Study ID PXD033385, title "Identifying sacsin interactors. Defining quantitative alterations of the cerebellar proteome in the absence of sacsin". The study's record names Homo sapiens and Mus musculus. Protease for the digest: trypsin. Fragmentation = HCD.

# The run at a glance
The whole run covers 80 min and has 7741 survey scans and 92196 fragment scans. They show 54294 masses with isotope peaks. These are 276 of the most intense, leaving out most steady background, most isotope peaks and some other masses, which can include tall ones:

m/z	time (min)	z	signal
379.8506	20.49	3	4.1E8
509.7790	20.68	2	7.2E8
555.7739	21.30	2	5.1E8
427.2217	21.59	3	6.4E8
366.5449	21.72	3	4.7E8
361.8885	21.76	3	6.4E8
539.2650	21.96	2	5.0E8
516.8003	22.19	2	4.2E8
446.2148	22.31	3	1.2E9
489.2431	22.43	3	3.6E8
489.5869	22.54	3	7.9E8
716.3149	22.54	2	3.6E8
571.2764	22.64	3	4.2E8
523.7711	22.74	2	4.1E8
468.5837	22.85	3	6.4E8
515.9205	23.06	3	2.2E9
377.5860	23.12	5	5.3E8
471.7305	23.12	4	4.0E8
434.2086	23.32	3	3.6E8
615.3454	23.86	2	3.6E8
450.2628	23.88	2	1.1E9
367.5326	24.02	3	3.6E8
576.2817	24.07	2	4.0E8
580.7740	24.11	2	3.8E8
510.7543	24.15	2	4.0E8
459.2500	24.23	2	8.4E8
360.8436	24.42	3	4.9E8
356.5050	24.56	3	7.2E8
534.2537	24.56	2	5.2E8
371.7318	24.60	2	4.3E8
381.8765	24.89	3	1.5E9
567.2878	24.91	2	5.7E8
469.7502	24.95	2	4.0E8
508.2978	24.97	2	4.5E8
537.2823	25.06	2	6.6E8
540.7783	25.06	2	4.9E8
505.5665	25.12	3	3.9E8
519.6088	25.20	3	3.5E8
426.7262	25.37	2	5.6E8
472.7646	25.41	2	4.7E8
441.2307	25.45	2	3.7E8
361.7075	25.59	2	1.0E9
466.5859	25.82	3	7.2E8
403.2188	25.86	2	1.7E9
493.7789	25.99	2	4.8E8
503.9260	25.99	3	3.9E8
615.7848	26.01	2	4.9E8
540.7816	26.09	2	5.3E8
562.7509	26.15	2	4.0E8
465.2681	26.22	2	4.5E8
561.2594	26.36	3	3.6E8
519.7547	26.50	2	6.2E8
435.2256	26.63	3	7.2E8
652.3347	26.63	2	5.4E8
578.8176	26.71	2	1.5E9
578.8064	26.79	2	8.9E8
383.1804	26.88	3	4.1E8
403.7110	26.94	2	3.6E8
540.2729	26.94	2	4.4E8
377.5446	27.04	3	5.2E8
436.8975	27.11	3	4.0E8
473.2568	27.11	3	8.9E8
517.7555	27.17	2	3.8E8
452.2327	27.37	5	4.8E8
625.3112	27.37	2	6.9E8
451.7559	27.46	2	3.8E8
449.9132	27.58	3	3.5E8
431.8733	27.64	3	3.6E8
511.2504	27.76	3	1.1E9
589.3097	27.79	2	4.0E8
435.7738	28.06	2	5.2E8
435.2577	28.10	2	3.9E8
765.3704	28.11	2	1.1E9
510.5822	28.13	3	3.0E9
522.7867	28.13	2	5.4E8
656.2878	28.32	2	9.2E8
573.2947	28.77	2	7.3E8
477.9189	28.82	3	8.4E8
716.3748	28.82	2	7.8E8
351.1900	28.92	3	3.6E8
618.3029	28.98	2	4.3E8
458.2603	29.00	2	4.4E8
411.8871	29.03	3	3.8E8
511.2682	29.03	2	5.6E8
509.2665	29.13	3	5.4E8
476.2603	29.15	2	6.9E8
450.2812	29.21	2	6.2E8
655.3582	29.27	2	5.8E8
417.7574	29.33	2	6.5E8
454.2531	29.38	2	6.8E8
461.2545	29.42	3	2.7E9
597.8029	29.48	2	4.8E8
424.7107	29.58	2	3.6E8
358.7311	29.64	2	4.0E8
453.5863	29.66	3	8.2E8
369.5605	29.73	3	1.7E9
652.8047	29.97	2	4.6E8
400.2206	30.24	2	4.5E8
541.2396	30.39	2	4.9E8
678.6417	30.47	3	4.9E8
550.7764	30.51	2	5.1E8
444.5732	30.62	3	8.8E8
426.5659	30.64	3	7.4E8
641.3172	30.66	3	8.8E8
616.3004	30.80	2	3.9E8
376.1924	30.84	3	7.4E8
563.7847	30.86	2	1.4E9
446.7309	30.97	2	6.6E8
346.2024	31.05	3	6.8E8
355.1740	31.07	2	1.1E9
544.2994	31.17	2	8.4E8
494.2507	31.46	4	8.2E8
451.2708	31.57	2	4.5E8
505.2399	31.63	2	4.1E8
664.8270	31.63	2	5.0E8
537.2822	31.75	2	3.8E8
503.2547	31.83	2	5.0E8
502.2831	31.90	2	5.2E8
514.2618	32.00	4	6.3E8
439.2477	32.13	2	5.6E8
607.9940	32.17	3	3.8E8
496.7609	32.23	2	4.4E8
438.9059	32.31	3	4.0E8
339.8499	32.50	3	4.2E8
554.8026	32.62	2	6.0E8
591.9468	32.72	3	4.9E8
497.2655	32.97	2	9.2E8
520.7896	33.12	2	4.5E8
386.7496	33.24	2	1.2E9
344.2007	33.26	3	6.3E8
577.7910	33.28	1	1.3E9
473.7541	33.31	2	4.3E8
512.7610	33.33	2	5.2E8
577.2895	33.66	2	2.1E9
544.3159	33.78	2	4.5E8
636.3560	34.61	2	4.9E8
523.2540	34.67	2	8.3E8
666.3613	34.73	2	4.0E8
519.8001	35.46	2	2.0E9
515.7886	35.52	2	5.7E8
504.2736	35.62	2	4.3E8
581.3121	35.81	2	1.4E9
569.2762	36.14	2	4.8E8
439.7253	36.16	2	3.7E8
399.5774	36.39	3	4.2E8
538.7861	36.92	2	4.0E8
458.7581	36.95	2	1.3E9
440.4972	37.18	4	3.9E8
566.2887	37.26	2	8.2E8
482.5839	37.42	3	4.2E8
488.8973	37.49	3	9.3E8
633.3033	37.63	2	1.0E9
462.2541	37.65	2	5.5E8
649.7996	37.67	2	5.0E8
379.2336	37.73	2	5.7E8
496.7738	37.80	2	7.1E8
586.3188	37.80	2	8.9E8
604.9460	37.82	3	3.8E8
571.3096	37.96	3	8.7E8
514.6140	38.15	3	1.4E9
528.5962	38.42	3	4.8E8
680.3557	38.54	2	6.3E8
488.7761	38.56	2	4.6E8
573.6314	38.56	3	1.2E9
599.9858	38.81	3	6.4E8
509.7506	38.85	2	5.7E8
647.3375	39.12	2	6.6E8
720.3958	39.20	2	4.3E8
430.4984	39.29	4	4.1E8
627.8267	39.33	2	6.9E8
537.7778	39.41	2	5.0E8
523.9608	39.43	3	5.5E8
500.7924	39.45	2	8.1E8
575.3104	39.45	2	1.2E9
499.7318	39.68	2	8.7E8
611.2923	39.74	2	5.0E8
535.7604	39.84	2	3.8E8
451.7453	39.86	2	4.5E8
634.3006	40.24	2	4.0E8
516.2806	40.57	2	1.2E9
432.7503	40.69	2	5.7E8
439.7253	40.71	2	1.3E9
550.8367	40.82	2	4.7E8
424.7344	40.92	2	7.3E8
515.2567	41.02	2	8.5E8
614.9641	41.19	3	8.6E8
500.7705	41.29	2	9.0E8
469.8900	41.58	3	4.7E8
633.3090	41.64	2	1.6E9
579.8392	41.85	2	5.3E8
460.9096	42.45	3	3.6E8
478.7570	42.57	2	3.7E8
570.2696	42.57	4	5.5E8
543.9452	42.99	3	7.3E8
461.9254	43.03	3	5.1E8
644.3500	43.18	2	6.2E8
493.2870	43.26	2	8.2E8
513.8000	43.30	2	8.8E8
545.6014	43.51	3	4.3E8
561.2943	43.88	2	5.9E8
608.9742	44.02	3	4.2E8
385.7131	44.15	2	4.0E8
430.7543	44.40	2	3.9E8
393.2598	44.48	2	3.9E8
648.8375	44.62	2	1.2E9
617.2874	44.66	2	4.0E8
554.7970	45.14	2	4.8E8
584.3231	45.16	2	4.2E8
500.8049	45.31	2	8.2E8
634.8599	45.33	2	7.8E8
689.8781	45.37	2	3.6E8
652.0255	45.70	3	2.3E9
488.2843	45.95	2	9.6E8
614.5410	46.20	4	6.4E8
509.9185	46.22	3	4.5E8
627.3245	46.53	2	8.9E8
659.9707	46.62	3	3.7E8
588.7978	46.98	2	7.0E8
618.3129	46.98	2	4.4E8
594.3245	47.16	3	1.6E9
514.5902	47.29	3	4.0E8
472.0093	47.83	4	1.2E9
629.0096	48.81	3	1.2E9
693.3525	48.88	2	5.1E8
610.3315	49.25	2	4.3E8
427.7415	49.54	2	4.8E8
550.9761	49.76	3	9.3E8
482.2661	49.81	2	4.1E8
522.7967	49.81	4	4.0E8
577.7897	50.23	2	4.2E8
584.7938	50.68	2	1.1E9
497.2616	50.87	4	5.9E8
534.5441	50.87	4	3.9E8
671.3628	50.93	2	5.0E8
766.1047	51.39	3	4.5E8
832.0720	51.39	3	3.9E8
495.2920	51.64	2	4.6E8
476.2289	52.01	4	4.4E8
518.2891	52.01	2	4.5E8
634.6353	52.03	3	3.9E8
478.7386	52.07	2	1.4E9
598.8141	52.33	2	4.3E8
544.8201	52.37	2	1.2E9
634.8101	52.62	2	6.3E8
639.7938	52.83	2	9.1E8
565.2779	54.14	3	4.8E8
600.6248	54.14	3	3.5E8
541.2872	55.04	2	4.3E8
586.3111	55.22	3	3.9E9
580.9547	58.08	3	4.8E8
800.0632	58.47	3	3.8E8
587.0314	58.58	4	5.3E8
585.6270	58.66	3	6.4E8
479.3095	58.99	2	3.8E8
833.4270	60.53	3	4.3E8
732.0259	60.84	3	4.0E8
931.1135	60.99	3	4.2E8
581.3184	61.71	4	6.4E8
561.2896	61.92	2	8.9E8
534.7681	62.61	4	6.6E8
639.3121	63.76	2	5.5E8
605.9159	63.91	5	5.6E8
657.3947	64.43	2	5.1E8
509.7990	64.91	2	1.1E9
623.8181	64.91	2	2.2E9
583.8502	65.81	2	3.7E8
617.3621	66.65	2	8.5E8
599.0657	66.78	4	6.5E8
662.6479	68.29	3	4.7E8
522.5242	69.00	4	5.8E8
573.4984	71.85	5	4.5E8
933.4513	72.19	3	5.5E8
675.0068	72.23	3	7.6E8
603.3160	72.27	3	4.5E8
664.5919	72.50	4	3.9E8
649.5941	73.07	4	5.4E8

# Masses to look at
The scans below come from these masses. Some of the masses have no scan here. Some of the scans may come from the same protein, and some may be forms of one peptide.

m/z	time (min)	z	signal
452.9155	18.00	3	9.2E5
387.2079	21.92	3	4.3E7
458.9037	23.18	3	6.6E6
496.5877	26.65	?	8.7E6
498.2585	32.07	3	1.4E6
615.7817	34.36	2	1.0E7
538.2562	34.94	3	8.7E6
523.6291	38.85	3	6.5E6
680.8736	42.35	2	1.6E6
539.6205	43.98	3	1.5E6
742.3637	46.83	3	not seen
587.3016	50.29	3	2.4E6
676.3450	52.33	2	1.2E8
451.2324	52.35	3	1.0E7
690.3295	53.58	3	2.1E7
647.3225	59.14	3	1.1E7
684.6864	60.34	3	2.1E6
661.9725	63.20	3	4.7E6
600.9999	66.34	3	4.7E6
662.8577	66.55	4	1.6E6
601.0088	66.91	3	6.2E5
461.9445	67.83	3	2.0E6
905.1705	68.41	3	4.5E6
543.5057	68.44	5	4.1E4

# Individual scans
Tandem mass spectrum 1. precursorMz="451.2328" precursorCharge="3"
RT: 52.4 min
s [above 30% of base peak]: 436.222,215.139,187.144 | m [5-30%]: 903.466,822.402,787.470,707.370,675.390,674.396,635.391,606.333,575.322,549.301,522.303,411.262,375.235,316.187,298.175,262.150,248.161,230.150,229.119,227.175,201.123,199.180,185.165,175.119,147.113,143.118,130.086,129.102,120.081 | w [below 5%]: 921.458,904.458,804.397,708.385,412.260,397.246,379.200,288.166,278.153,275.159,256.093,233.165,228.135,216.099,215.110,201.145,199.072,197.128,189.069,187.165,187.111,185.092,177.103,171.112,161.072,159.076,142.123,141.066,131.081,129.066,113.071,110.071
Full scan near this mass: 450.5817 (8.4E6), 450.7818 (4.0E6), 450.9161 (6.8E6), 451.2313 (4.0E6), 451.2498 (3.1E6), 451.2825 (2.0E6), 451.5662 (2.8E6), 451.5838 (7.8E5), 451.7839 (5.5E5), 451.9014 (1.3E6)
Leading candidate: DLGTDSQIFISR (almost certain, 99%)
Assignments: 201.123 is a2, 522.303 is y4, 120.081 is imm(F), 635.391 is y5, 175.119 is y1, 262.150 is y2, 229.119 is b2, 375.235 is y3
Further peaks fit a co-eluting peptide: TLTIVDTGIGMTK, 3+, precursor 450.58. Ions: 147.113 is y1, 215.139 is b2, 248.161 is y2, 316.187 is b3, 379.200 is y3, 436.222 is y4, 822.402 is y8

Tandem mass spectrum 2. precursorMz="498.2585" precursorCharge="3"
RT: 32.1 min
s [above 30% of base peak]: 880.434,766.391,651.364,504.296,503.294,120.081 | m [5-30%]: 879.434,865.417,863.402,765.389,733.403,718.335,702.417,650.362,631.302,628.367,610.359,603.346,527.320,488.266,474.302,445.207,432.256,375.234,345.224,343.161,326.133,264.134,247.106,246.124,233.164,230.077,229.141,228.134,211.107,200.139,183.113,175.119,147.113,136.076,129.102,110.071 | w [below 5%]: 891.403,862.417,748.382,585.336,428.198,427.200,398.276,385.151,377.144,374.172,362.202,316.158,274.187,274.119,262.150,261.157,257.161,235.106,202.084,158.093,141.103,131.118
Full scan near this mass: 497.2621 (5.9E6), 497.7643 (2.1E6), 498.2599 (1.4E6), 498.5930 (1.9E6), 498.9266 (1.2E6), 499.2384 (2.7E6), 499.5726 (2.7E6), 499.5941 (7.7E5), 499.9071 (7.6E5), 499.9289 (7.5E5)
Leading candidate: KGVLETFSGT[-18.0106]ETNK (about even, 50%); or KGVLETFSGTE[-18.0106]TNK (less likely, 15%); or KGVLETFS[-18.0106]GTETNK (less likely, 5%)
Assignments under the best match: 120.081 is imm(F), 718.335 is y7, 628.367 is b6, 129.102 is y1-H2O, 631.302 is y6, 246.124 is y4++, 610.359 is b6-H2O, 865.417 is y8, 527.320 is b5, 147.113 is y1, 316.158 is y6++, 362.202 is y3, 398.276 is b4, 261.157 is y2

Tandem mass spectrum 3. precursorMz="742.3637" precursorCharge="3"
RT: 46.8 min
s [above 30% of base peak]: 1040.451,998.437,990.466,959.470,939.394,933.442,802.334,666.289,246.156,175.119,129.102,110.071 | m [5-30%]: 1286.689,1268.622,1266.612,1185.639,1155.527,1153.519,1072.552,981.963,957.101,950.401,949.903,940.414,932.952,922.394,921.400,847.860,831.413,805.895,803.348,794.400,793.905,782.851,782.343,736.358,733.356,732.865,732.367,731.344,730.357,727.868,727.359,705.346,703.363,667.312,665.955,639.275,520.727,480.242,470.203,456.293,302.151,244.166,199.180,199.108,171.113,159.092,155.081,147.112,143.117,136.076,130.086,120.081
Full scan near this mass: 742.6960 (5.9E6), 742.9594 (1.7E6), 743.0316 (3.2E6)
Leading candidate: RSVIGGC[+57.0215]TQLLTHYYDDAR (almost certain, 99%)
Assignments: 246.156 is y2, 990.466 is b17++, 110.071 is imm(H), 1040.451 is y8, 802.334 is y6, 959.470 is b9, 175.119 is y1, 939.394 is y7, 1072.552 is b10, 1286.689 is b12, 143.117 is IG-CO internal, 736.358 is parent-H2O+++, 520.727 is y8++, 171.113 is IG internal, 1153.519 is y9, 639.275 is y5, 480.242 is b9++, 981.963 is b17-NH3++, 136.076 is imm(Y), 470.203 is y7++, 1185.639 is b11, 932.952 is b16++, 831.413 is b8, 794.400 is b14++ isotope, 703.363 is b13-H2O++, 1266.612 is y10, 730.357 is b7, 793.905 is b14++, 456.293 is b4

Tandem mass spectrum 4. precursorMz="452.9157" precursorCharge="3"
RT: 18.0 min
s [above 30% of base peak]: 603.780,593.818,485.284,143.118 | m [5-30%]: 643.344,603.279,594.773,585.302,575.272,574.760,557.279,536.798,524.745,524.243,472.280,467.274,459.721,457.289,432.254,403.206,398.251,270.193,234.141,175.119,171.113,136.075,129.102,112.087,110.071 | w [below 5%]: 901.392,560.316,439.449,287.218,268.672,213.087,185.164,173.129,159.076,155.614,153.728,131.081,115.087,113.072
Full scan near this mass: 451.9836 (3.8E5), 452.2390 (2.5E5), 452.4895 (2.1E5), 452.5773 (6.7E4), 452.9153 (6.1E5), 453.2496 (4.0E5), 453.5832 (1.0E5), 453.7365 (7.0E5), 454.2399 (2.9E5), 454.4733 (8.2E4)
Leading candidate: AVNERVQQSVAR (almost certain, 99%)
Assignments: 593.818 is y10++, 143.118 is a2, 175.119 is y1, 171.113 is b2, 585.302 is y10-NH3++, 536.798 is y9++, 472.280 is y8++, 432.254 is y4, 112.087 is imm(R-NH3), 643.344 is y11++, 560.316 is y5

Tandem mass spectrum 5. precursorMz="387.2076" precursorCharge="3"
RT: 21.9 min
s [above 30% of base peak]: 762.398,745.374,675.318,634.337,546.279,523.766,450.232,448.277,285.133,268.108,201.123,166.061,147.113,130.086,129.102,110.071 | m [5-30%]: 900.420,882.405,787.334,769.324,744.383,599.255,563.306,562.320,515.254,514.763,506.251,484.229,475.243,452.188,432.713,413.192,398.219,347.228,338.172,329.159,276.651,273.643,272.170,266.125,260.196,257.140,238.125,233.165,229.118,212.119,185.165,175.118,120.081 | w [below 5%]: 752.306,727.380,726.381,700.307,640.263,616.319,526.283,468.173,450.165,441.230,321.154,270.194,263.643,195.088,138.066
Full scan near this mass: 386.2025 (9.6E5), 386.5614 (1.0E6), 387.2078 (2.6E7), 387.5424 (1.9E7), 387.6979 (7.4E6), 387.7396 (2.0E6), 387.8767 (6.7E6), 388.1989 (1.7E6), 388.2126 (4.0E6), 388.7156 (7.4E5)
Leading candidate: IFHQADTSLK (almost certain, 99%)
Assignments: 285.133 is FH internal, 450.232 is y8++, 762.398 is y7, 110.071 is imm(H), 546.279 is y5-NH3, 147.113 is y1, 523.766 is y9++, 129.102 is y1-H2O, 634.337 is y6, 745.374 is y7-NH3, 130.086 is y1-NH3, 448.277 is y4, 201.123 is SL internal, 257.140 is FH-CO internal, 120.081 is imm(F), 413.192 is FHQ internal, 273.643 is y5-NH3++, 744.383 is y7-H2O, 563.306 is y5, 260.196 is y2, 515.254 is y9-NH3++, 347.228 is y3, 514.763 is y9-H2O++, 266.125 is HQ internal, 398.219 is b3, 452.188 is HQAD internal, 882.405 is b8-H2O, 233.165 is a2, 484.229 is FHQA internal, 900.420 is b8, 441.230 is y8-H2O++, 263.643 is b4++

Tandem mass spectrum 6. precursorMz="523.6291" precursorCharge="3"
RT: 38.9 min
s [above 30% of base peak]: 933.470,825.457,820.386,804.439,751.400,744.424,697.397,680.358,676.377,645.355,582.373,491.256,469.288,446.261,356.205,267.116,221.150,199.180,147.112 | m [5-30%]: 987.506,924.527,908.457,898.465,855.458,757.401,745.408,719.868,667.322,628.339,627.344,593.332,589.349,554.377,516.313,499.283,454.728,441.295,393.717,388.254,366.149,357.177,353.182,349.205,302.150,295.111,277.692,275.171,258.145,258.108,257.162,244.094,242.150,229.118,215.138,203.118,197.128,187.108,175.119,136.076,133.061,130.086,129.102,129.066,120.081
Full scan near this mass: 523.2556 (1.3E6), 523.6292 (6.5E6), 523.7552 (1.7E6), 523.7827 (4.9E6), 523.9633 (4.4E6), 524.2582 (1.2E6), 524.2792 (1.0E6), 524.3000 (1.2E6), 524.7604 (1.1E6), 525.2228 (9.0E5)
Leading candidate: ARQLLDQVEQIQK (almost certain, 99%)
Assignments: 469.288 is b4, 697.397 is b6, 825.457 is b7, 645.355 is y5, 582.373 is b5, 744.424 is y6, 147.112 is y1, 356.205 is b3, 129.102 is y1-H2O, 258.145 is y2-NH3, 130.086 is y1-NH3, 441.295 is a4, 388.254 is y3, 275.171 is y2, 516.313 is y4, 229.118 is LD internal, 627.344 is y5-H2O, 258.108 is EQ internal, 855.458 is y7-NH3, 244.094 is DQ internal, 554.377 is a5, 242.150 is QL internal, 349.205 is b6++, 257.162 is y2-H2O, 987.506 is y8, 357.177 is LDQ internal, 924.527 is b8, 499.283 is y4-NH3
Further peaks fit a co-eluting peptide: M[+15.9949]FASFPTTK, 2+, precursor 523.25. Ions: 295.111 is b2, 366.149 is b3, 446.261 is y4, 593.332 is y5, 680.358 is y6, 751.400 is y7, 898.465 is y8

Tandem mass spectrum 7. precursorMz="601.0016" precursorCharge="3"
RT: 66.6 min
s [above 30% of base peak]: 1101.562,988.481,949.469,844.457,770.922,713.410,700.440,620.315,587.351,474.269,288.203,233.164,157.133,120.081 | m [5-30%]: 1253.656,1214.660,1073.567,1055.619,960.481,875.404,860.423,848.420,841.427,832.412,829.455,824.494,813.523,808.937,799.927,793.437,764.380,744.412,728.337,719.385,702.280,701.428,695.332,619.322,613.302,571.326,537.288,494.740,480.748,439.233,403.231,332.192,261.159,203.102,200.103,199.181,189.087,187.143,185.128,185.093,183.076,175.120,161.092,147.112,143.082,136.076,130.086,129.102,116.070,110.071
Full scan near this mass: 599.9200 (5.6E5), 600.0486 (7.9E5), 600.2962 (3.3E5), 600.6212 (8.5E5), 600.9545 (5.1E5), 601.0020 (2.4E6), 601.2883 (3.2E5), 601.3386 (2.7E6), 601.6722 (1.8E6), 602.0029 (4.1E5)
Leading candidate: IFDVRN[+0.9840]GGQILIADLR (highly likely, 95%)
Assignments: 288.203 is y2, 988.481 is b9, 587.351 is y5, 157.133 is IA-CO internal, 700.440 is y6, 770.922 is y14++, 120.081 is imm(F), 713.410 is y13++, 474.269 is y4, 233.164 is a2, 844.457 is y15++, 1101.562 is b10, 185.128 is IA internal, 175.120 is y1, 1073.567 is a10, 261.159 is b2, 813.523 is y7, 494.740 is b9++, 860.423 is b8, 1214.660 is b11, 403.231 is y3, 1055.619 is y10

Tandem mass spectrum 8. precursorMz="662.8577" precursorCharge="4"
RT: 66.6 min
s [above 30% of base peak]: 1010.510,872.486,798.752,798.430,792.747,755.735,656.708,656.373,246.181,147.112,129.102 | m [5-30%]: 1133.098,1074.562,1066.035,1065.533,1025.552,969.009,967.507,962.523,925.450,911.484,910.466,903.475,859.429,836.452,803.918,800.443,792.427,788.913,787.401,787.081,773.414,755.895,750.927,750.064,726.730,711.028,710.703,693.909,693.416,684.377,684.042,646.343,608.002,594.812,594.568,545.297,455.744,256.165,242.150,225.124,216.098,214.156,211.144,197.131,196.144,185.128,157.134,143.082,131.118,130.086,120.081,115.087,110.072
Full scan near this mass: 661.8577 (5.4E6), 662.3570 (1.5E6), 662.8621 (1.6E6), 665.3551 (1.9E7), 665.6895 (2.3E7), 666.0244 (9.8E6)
Leading candidate: AAIQSQLDGVRTGLSQLHNALNDVK (highly likely, 90%)
Assignments: 755.735 is y21+++, 246.181 is y2, 147.112 is y1, 129.102 is y1-H2O, 110.072 is imm(H), 115.087 is a2, 910.466 is y8, 143.082 is b2, 130.086 is y1-NH3, 773.414 is y7, 1133.098 is y21++, 1025.552 is y19++, 256.165 is b3, 608.002 is y17+++, 684.377 is y19+++ isotope, 969.009 is y18++, 455.744 is y8++, 684.042 is y19+++, 646.343 is y18+++, 726.730 is y20+++

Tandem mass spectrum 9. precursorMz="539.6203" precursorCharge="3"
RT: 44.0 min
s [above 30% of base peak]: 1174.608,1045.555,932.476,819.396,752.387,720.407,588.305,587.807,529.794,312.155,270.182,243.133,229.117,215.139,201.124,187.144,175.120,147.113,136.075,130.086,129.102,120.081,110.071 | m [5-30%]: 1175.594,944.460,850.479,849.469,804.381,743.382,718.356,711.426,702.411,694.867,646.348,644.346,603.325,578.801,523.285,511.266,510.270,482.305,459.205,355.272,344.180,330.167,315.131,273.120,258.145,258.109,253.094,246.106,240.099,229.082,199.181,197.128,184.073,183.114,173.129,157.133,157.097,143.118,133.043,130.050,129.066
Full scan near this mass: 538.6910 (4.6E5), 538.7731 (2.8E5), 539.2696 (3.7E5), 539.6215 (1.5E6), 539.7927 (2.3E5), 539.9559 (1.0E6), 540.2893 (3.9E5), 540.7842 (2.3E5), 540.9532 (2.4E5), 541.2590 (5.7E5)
Leading candidate: IDTIEIITDRQS[+27.9949]GK (highly likely, 85%)
Assignments: 819.396 is y7, 129.102 is y1-H2O, 932.476 is y8, 201.124 is a2, 147.113 is y1, 1174.608 is y10, 229.117 is b2, 130.086 is y1-NH3, 752.387 is y13++, 588.305 is y10++ isotope, 1045.555 is y9, 587.807 is y10++, 312.155 is b3-H2O, 694.867 is y12++, 644.346 is y11++, 718.356 is y6, 523.285 is y9++, 743.382 is y13-H2O++, 603.325 is y5, 344.180 is TIE internal, 578.801 is y10-H2O++, 459.205 is DTIE internal, 330.167 is b3

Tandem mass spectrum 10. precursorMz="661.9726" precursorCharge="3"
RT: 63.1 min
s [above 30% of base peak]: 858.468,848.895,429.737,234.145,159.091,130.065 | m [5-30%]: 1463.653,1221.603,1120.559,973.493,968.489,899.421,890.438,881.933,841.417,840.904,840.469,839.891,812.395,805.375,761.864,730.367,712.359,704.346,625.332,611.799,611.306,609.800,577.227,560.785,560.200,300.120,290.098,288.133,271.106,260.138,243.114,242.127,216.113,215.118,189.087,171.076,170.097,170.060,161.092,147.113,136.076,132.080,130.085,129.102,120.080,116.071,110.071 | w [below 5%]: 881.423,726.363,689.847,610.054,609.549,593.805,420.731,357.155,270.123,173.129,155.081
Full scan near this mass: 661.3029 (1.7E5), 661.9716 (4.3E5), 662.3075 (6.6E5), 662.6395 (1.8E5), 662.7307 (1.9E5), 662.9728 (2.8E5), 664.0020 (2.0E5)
Leading candidate: WTSSDWTFDPRELESK (almost certain, 99%)
Assignments: 159.091 is imm(W), 858.468 is y7, 429.737 is y7++, 848.895 is y14++, 234.145 is y2, 625.332 is PRELE internal, 129.102 is y1-H2O, 147.113 is y1, 1221.603 is y10, 704.346 is y11++, 899.421 is y15++, 120.080 is imm(F), 805.375 is y13++, 611.306 is y10++, 288.133 is b2, 761.864 is y12++, 260.138 is a2, 1120.559 is y9, 161.092 is TS-CO internal, 130.085 is y1-NH3, 171.076 is TS-H2O internal, 840.469 is y7-H2O, 712.359 is PRELES internal, 973.493 is y8, 839.891 is y14-H2O++, 290.098 is SSD internal, 189.087 is TS internal, 577.227 is b5, 560.785 is y9++, 270.123 is b2-H2O, 420.731 is y7-H2O++, 357.155 is b3-H2O

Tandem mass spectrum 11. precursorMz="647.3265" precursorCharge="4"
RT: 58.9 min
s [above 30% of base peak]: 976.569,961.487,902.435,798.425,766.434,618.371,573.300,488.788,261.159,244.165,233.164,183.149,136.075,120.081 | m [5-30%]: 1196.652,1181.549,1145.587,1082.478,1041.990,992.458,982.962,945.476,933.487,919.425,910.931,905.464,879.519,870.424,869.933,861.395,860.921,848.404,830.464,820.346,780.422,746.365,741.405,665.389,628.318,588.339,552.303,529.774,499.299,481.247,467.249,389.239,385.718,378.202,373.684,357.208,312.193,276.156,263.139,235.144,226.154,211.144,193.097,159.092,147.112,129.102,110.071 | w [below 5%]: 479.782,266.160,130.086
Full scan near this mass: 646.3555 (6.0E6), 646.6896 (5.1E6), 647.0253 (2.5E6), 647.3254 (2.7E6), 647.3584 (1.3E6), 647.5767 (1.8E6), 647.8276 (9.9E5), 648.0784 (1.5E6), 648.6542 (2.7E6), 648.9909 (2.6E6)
Leading candidate: FLVYVANFDEKDPRTFEGVDPK (about even, 60%)
Assignments: 136.075 is imm(Y), 244.165 is y2, 120.081 is imm(F), 233.164 is a2, 573.300 is y10++, 261.159 is b2, 147.112 is y1, 129.102 is y1-H2O, 1181.549 is b10-NH3, 226.154 is y2-H2O, 1145.587 is y10, 982.962 is y17++, 130.086 is y1-NH3
Further peaks fit a co-eluting peptide: KHSQFIGYPITLYLEK, 3+, precursor 646.36. Ions: 266.160 is b2, 276.156 is y2, 389.239 is y3, 481.247 is b4, 552.303 is y4, 628.318 is b5, 665.389 is y5, 741.405 is b6, 766.434 is y6, 798.425 is b7, 879.519 is y7, 961.487 is b8, 976.569 is y8, 1196.652 is y10

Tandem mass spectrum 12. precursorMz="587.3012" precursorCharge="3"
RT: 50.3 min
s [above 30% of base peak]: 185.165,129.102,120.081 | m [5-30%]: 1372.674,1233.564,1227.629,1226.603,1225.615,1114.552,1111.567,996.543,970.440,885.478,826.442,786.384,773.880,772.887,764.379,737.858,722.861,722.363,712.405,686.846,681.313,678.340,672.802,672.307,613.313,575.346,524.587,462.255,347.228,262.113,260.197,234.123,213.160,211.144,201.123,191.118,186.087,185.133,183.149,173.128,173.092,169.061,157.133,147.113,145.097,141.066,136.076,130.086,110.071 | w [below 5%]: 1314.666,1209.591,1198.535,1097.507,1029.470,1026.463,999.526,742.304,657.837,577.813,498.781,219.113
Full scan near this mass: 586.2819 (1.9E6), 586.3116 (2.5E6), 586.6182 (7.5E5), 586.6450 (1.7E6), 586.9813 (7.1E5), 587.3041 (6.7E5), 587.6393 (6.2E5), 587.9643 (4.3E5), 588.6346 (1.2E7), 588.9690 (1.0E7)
Leading candidate: ALNFSLDNSSSHLNLK (highly likely, 90%)
Assignments: 120.081 is imm(F), 129.102 is y1-H2O, 147.113 is y1, 157.133 is a2, 130.086 is y1-NH3, 1114.552 is y10, 722.861 is y13-NH3++, 260.197 is y2, 110.071 is imm(H), 1227.629 is y11, 722.363 is y13-H2O++, 885.478 is y8, 999.526 is y9, 1314.666 is y12, 657.837 is y12++
Further peaks fit a co-eluting peptide: VITAFNDGLNHLDSLK, 3+, precursor 586.31. Ions: 213.160 is b2, 347.228 is y3, 462.255 is y4, 826.442 is y7, 996.543 is y9, 1111.567 is y10, 1225.615 is y11

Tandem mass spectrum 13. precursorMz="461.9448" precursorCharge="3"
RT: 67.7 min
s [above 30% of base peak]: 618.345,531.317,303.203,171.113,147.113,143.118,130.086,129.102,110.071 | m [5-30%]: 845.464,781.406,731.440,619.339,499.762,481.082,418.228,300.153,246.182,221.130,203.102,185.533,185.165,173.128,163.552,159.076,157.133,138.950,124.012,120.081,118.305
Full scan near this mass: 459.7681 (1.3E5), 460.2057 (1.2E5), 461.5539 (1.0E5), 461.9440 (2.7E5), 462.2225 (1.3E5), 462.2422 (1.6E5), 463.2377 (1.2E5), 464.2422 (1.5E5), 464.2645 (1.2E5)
Leading candidate: LGLVGVNLSLDGVK (almost certain, 99%)
Assignments: 618.345 is y6, 129.102 is y1-H2O, 130.086 is y1-NH3, 531.317 is y5, 143.118 is a2, 147.113 is y1, 171.113 is b2, 303.203 is y3, 418.228 is y4, 731.440 is y7, 845.464 is y8, 246.182 is y2

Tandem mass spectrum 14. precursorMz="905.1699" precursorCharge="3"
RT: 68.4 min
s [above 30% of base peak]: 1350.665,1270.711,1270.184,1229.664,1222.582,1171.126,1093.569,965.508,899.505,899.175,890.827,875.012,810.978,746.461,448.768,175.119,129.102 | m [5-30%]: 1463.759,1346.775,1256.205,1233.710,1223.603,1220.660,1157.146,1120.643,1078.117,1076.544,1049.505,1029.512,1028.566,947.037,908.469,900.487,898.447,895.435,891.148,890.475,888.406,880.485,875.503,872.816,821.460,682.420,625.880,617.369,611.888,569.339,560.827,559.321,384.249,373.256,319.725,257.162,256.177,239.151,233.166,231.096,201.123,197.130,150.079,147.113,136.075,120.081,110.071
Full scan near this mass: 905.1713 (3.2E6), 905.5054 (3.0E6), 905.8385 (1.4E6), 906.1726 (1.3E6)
Leading candidate: VRLLREELQLLQEQGSYVGEVVR (almost certain, 99%)
Assignments: 899.505 is parent-NH3+++, 175.119 is y1, 1171.126 is b20++, 965.508 is y9, 1222.582 is y11, 1270.184 is b22++, 810.978 is b13++, 1093.569 is y10, 746.461 is b12++, 899.175 is parent-H2O+++, 875.012 is b14++, 448.768 is b7++, 1229.664 is y21++, 1350.665 is y12, 120.081 is b2-NH3++, 560.827 is b9-NH3++, 1220.660 is b21++, 136.075 is imm(Y), 384.249 is b6++, 900.487 is y16-H2O++, 947.037 is b16++, 682.420 is b11++, 1120.643 is b9-NH3, 559.321 is y5, 373.256 is y3, 239.151 is b2-NH3, 1028.566 is b17++, 821.460 is y7, 569.339 is b9++, 1078.117 is b18++, 1076.544 is y10-NH3, 1233.710 is b10-NH3, 1463.759 is y13, 908.469 is y8, 890.475 is y8-H2O, 257.162 is y2-NH3, 617.369 is b10-NH3++, 319.725 is b5++, 256.177 is b2, 233.166 is b4-NH3++, 1029.512 is y18-H2O++, 625.880 is b10++

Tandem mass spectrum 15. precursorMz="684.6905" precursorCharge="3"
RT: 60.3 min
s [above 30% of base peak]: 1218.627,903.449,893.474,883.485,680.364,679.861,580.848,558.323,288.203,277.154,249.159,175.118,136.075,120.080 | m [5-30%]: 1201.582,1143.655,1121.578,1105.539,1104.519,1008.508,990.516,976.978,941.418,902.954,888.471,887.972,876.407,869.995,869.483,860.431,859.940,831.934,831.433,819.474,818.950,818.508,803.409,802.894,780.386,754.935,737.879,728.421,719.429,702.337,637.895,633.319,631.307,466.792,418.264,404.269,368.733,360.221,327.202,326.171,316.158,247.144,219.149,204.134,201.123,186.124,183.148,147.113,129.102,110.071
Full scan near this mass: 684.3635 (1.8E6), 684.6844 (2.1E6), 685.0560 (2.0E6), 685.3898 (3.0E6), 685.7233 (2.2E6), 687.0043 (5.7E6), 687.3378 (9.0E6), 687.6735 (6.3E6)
Leading candidate: LYLN[+0.9840]SNKLDFDGLPSGIGK (about even, 55%); or LYLNSN[+0.9840]KLDFDGLPSGIGK (less likely, 30%)
Assignments under the best match: 249.159 is a2, 136.075 is imm(Y), 558.323 is y6, 120.080 is imm(F), 1218.627 is y12, 277.154 is b2, 888.471 is y17++, 129.102 is y1-H2O, 1105.539 is y11, 831.934 is y16++, 728.421 is y8, 204.134 is y2, 147.113 is y1, 990.516 is y10, 327.202 is y7-H2O++, 186.124 is y2-H2O

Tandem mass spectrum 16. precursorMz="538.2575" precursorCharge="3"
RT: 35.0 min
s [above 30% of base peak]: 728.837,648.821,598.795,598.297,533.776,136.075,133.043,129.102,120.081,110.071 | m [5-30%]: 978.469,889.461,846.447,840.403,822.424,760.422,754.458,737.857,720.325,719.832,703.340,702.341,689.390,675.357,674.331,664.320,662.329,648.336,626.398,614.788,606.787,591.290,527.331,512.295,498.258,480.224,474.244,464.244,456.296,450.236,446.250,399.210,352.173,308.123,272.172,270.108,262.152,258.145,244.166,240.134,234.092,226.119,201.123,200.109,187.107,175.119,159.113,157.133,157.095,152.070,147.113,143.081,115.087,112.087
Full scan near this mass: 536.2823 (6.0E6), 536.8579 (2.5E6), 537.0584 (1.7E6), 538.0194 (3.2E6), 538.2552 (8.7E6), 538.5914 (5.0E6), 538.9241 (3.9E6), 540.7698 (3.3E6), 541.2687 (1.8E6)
Leading candidate: GVC[+57.0215]TEAGMYALRER (highly likely, 90%)
Assignments: 728.837 is y12++, 129.102 is a2, 648.821 is y11++, 136.075 is imm(Y), 598.795 is y10++ isotope, 598.297 is y10++, 533.776 is y9++, 133.043 is imm(C(cam)), 175.119 is y1, 498.258 is y8++, 157.095 is b2, 720.325 is y12-NH3++, 719.832 is b13++, 112.087 is imm(R-NH3)

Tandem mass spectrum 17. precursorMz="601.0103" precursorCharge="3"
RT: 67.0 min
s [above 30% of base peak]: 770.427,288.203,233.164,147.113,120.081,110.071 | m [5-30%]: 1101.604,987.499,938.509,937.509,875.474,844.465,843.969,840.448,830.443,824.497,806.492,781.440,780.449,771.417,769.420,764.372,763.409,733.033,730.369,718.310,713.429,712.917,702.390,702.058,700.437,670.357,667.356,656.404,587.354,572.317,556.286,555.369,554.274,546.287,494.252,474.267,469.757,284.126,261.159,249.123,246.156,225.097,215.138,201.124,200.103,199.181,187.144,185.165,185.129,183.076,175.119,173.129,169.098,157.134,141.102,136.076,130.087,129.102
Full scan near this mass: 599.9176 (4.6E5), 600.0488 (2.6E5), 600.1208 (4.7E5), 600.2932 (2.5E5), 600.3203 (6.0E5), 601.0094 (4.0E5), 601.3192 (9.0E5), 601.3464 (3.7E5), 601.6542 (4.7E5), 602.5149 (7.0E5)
Leading candidate: IFDVRNGGQILIADLR selected as M+1 (almost certain, 99%)
Assignments: 120.081 is imm(F), 288.203 is y2, 770.427 is y14++, 233.164 is a2, 987.499 is b9, 587.354 is y5, 175.119 is y1, 700.437 is y6, 712.917 is y13++, 844.465 is y15++ isotope, 474.267 is y4, 261.159 is b2, 494.252 is b9++, 843.969 is y15++

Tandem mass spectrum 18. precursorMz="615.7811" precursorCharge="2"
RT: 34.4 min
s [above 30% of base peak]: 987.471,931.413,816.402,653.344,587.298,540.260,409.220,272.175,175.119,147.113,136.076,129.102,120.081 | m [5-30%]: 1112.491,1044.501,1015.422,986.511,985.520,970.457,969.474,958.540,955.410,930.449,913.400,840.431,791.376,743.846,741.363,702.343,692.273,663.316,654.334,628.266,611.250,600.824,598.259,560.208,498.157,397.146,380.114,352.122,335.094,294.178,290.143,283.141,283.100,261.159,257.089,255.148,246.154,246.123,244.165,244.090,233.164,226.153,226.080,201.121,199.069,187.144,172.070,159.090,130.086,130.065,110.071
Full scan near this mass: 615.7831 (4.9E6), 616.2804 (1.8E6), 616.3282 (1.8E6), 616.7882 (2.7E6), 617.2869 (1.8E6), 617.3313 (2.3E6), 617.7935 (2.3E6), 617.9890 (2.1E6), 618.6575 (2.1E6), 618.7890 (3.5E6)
Leading candidate: ENGNYIMYAR (almost certain, 99%)
Assignments: 540.260 is y4, 653.344 is y5, 816.402 is y6, 987.471 is y8, 175.119 is y1, 136.076 is imm(Y), 409.220 is y3, 226.080 is b2-H2O, 560.208 is b5-H2O, 930.449 is y7, 246.154 is y2, 397.146 is b4-H2O, 283.100 is b3-H2O, 172.070 is NG internal, 244.090 is b2

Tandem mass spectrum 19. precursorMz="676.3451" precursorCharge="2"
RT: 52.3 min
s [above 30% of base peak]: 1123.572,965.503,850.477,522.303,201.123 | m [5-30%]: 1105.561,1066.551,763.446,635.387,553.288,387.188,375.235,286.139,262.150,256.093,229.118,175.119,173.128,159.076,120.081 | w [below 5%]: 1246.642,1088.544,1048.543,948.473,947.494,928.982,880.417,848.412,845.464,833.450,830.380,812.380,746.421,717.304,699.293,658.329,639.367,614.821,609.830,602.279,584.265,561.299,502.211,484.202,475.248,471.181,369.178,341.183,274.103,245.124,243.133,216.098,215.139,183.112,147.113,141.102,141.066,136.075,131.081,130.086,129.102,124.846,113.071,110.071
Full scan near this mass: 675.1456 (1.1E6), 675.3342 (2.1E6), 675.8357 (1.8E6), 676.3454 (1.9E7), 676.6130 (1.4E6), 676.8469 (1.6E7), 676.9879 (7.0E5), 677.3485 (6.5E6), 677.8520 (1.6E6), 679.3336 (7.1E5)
The same neutral mass as scan 1, in a different charge state and at about the same time. Shared peaks include that scan's b2, y1, y2, y3, y4 and y5.
Leading candidate: DLGTDSQIFISR (almost certain, 99%)
Assignments: 201.123 is a2, 1123.572 is y10, 965.503 is y8, 850.477 is y7, 522.303 is y4, 229.118 is b2, 635.387 is y5, 1066.551 is y9, 262.150 is y2, 763.446 is y6, 1105.561 is y10-H2O, 120.081 is imm(F), 375.235 is y3, 286.139 is b3, 175.119 is y1, 553.288 is y10-H2O++, 256.093 is GTD-H2O internal, 159.076 is GT internal, 387.188 is b4, 131.081 is GT-CO internal, 947.494 is y8-H2O, 141.066 is GT-H2O internal, 746.421 is y6-NH3, 216.098 is SQ internal, 833.450 is y7-NH3, 484.202 is b5-H2O, 717.304 is b7, 369.178 is b4-H2O, 699.293 is b7-H2O, 274.103 is GTD internal, 948.473 is y8-NH3, 1048.543 is y9-H2O, 245.124 is y2-NH3, 609.830 is y11-H2O++, 830.380 is b8, 812.380 is b8-H2O, 502.211 is b5

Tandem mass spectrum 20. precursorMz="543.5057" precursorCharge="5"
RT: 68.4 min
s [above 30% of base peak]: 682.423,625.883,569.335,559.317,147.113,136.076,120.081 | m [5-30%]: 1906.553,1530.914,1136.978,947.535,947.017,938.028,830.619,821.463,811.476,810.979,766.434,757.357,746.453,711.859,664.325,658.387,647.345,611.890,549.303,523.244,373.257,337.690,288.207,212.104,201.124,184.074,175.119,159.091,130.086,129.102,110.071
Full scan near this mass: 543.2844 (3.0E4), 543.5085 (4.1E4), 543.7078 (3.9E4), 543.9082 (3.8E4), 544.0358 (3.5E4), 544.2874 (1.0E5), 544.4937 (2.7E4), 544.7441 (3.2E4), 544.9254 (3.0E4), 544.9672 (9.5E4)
The same neutral mass as scan 14, at another charge and at about the same time. Recurring here: that scan's b11++, b12++, b13++, b16++, y1, y3, y5 and y7.
Leading candidate: VRLLREELQLLQEQGSYVGEVVR (highly likely, 90%)
Assignments: 559.317 is y5, 136.076 is imm(Y), 625.883 is b10++, 120.081 is b2-NH3++, 569.335 is b9++, 682.423 is b11++, 811.476 is b13++ isotope, 938.028 is b16-H2O++, 175.119 is y1, 746.453 is b12++, 810.979 is b13++, 373.257 is y3, 658.387 is y6, 947.017 is b16++, 821.463 is y7

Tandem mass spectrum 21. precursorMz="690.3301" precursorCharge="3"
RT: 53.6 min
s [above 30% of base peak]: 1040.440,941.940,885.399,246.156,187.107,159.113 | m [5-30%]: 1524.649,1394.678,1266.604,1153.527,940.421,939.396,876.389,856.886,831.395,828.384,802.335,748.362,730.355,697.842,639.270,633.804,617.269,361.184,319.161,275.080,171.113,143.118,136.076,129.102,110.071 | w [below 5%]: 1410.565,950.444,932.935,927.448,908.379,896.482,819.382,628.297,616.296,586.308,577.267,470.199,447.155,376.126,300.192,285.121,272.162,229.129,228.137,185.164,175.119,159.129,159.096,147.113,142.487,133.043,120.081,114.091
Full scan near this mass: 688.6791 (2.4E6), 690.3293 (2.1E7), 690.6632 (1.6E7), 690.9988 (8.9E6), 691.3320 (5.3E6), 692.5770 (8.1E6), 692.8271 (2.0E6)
Relative to scan 3, this peptide measures about 156.10 Da lighter. Recurring here: that scan's y2, y5, y6, y7, y7++, y8, y9 and y10. Moved by the same mass: that scan's b4 to 300.192 (b3 here).
Leading candidate: SVIGGC[+57.0215]TQLLTHYYDDAR (almost certain, 99%)
Assignments: 885.399 is y15++, 159.113 is a2, 187.107 is b2, 246.156 is y2, 941.940 is y16++, 1040.440 is y8, 939.396 is y7, 856.886 is y14++, 1153.527 is y9, 802.335 is y6, 748.362 is y12++, 110.071 is imm(H), 1266.604 is y10, 828.384 is y13++, 361.184 is y3, 171.113 is IG internal, 1394.678 is y11, 639.270 is y5, 876.389 is y15-H2O++, 697.842 is y11++, 136.076 is imm(Y), 143.118 is IG-CO internal, 633.804 is y10++, 275.080 is GGC[+57.0215] internal, 932.935 is y16-H2O++, 628.297 is y16+++, 577.267 is y9++, 470.199 is y7++, 819.382 is y13-H2O++, 133.043 is imm(C(cam)), 175.119 is y1, 376.126 is GGC[+57.0215]T internal, 300.192 is b3, 229.129 is y2-NH3

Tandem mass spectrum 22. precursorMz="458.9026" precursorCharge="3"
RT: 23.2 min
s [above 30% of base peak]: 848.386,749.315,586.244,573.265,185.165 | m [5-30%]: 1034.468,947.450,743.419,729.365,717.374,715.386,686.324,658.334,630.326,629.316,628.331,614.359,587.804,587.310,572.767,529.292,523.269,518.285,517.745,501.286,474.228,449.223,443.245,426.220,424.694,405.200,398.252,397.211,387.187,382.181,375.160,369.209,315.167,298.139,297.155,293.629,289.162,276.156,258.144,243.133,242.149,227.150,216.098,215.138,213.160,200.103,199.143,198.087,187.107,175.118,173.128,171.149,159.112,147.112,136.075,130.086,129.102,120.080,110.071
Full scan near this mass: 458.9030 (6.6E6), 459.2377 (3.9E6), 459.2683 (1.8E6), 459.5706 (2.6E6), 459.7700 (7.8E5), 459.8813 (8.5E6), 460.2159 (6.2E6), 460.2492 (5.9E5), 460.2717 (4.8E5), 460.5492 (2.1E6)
Leading candidate: VIQSVVYC[+57.0215]HGGR (almost certain, 99%)
Assignments: 185.165 is a2, 749.315 is y6, 848.386 is y7, 573.265 is y10-NH3++, 586.244 is y5, 375.160 is y6++, 175.118 is y1, 426.220 is y4, 424.694 is y7++, 572.767 is y10-H2O++, 517.745 is y9++, 947.450 is y8, 159.112 is SV-CO internal, 289.162 is y3, 213.160 is b2, 136.075 is imm(Y), 187.107 is SV internal, 198.087 is QS-H2O internal, 297.155 is QSV-H2O internal, 216.098 is QS internal, 474.228 is y8++, 629.316 is y11-H2O++, 315.167 is QSV internal, 171.149 is VV-CO internal, 293.629 is y5++, 110.071 is imm(H), 199.143 is VV internal, 242.149 is IQ internal

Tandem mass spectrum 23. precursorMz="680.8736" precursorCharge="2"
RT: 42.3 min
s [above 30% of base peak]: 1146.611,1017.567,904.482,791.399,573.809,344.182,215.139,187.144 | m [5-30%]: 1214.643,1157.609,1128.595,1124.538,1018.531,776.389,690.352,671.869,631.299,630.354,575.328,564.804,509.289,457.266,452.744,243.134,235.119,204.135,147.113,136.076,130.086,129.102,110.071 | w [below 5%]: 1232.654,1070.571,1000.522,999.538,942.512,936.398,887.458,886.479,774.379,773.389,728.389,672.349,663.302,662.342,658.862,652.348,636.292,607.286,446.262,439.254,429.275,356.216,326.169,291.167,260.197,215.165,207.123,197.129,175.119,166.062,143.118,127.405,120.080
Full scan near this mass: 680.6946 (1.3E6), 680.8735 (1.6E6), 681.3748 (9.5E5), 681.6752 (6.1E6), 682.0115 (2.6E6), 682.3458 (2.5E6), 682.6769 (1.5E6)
Leading candidate: TIEIITDRQSGK (almost certain, 99%)
Assignments: 187.144 is a2, 1146.611 is y10, 904.482 is y8, 215.139 is b2, 791.399 is y7, 344.182 is b3, 1017.567 is y9, 573.809 is y10++, 509.289 is y9++, 575.328 is y5, 457.266 is b4, 564.804 is y10-H2O++, 690.352 is y6, 147.113 is y1, 129.102 is y1-H2O, 1128.595 is y10-H2O, 243.134 is IE internal, 204.135 is y2, 630.354 is y11++, 671.869 is parent-H2O++, 452.744 is y8++, 130.086 is y1-NH3, 1157.609 is b10, 1214.643 is b11, 773.389 is y7-H2O, 197.129 is b2-H2O, 887.458 is y8-NH3, 291.167 is y3, 886.479 is y8-H2O, 774.379 is y7-NH3, 1070.571 is b9, 356.216 is IEI internal, 326.169 is b3-H2O, 439.254 is b4-H2O

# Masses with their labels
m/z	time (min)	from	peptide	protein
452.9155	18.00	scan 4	AVNERVQQSVAR	Plpbp
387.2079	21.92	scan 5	IFHQADTSLK	Acsl6
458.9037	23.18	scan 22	VIQSVVYC[+57.0215]HGGR	Acsl6
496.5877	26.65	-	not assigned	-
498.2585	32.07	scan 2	KGVLETFSGT[-18.0106]ETNK (only a guess)	Ak3, if the peptide is right
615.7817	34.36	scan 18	ENGNYIMYAR	Adam10
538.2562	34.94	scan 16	GVC[+57.0215]TEAGMYALRER	Psmc5
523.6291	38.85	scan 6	ARQLLDQVEQIQK	Tmed4
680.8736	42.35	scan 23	TIEIITDRQSGK	Hnrnpa2b1
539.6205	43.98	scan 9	IDTIEIITDRQS[+27.9949]GK	Hnrnpa2b1
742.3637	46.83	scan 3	RSVIGGC[+57.0215]TQLLTHYYDDAR	Acsl6
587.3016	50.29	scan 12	ALNFSLDNSSSHLNLK	Fsd1l
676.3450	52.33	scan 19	DLGTDSQIFISR	Gdi2
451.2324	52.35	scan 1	DLGTDSQIFISR	Gdi2
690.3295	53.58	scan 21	SVIGGC[+57.0215]TQLLTHYYDDAR	Acsl6
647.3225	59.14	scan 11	FLVYVANFDEKDPRTFEGVDPK (uncertain)	Gdi2, if the peptide is right
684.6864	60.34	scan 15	LYLN[+0.9840]SNKLDFDGLPSGIGK (site uncertain)	Flii
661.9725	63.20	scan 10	WTSSDWTFDPRELESK	Kyat3
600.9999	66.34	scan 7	IFDVRN[+0.9840]GGQILIADLR	Sec13
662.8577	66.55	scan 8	AAIQSQLDGVRTGLSQLHNALNDVK	Exoc3
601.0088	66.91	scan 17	IFDVRNGGQILIADLR selected as M+1	Sec13
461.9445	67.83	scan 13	LGLVGVNLSLDGVK	Acly
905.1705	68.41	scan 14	VRLLREELQLLQEQGSYVGEVVR	Psmc5
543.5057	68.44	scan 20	VRLLREELQLLQEQGSYVGEVVR	Psmc5

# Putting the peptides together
- Scans 3, 5, 21 and 22: 4 peptides of Long-chain-fatty-acid--CoA ligase 6 (Acsl6, Q91WC3). These scans cover residues 72-90, 329-340 and 377-386 of its 697 residues.
- Scans 9 and 23: 2 peptides of Heterogeneous nuclear ribonucleoproteins A2/B1 (Hnrnpa2b1, O88569). These scans cover residues 138-151 of its 353 residues.
- Scans 14, 16 and 20: 2 peptides of 26S proteasome regulatory subunit 8 (Psmc5, P62196). These scans cover residues 56-78 and 361-374 of its 406 residues.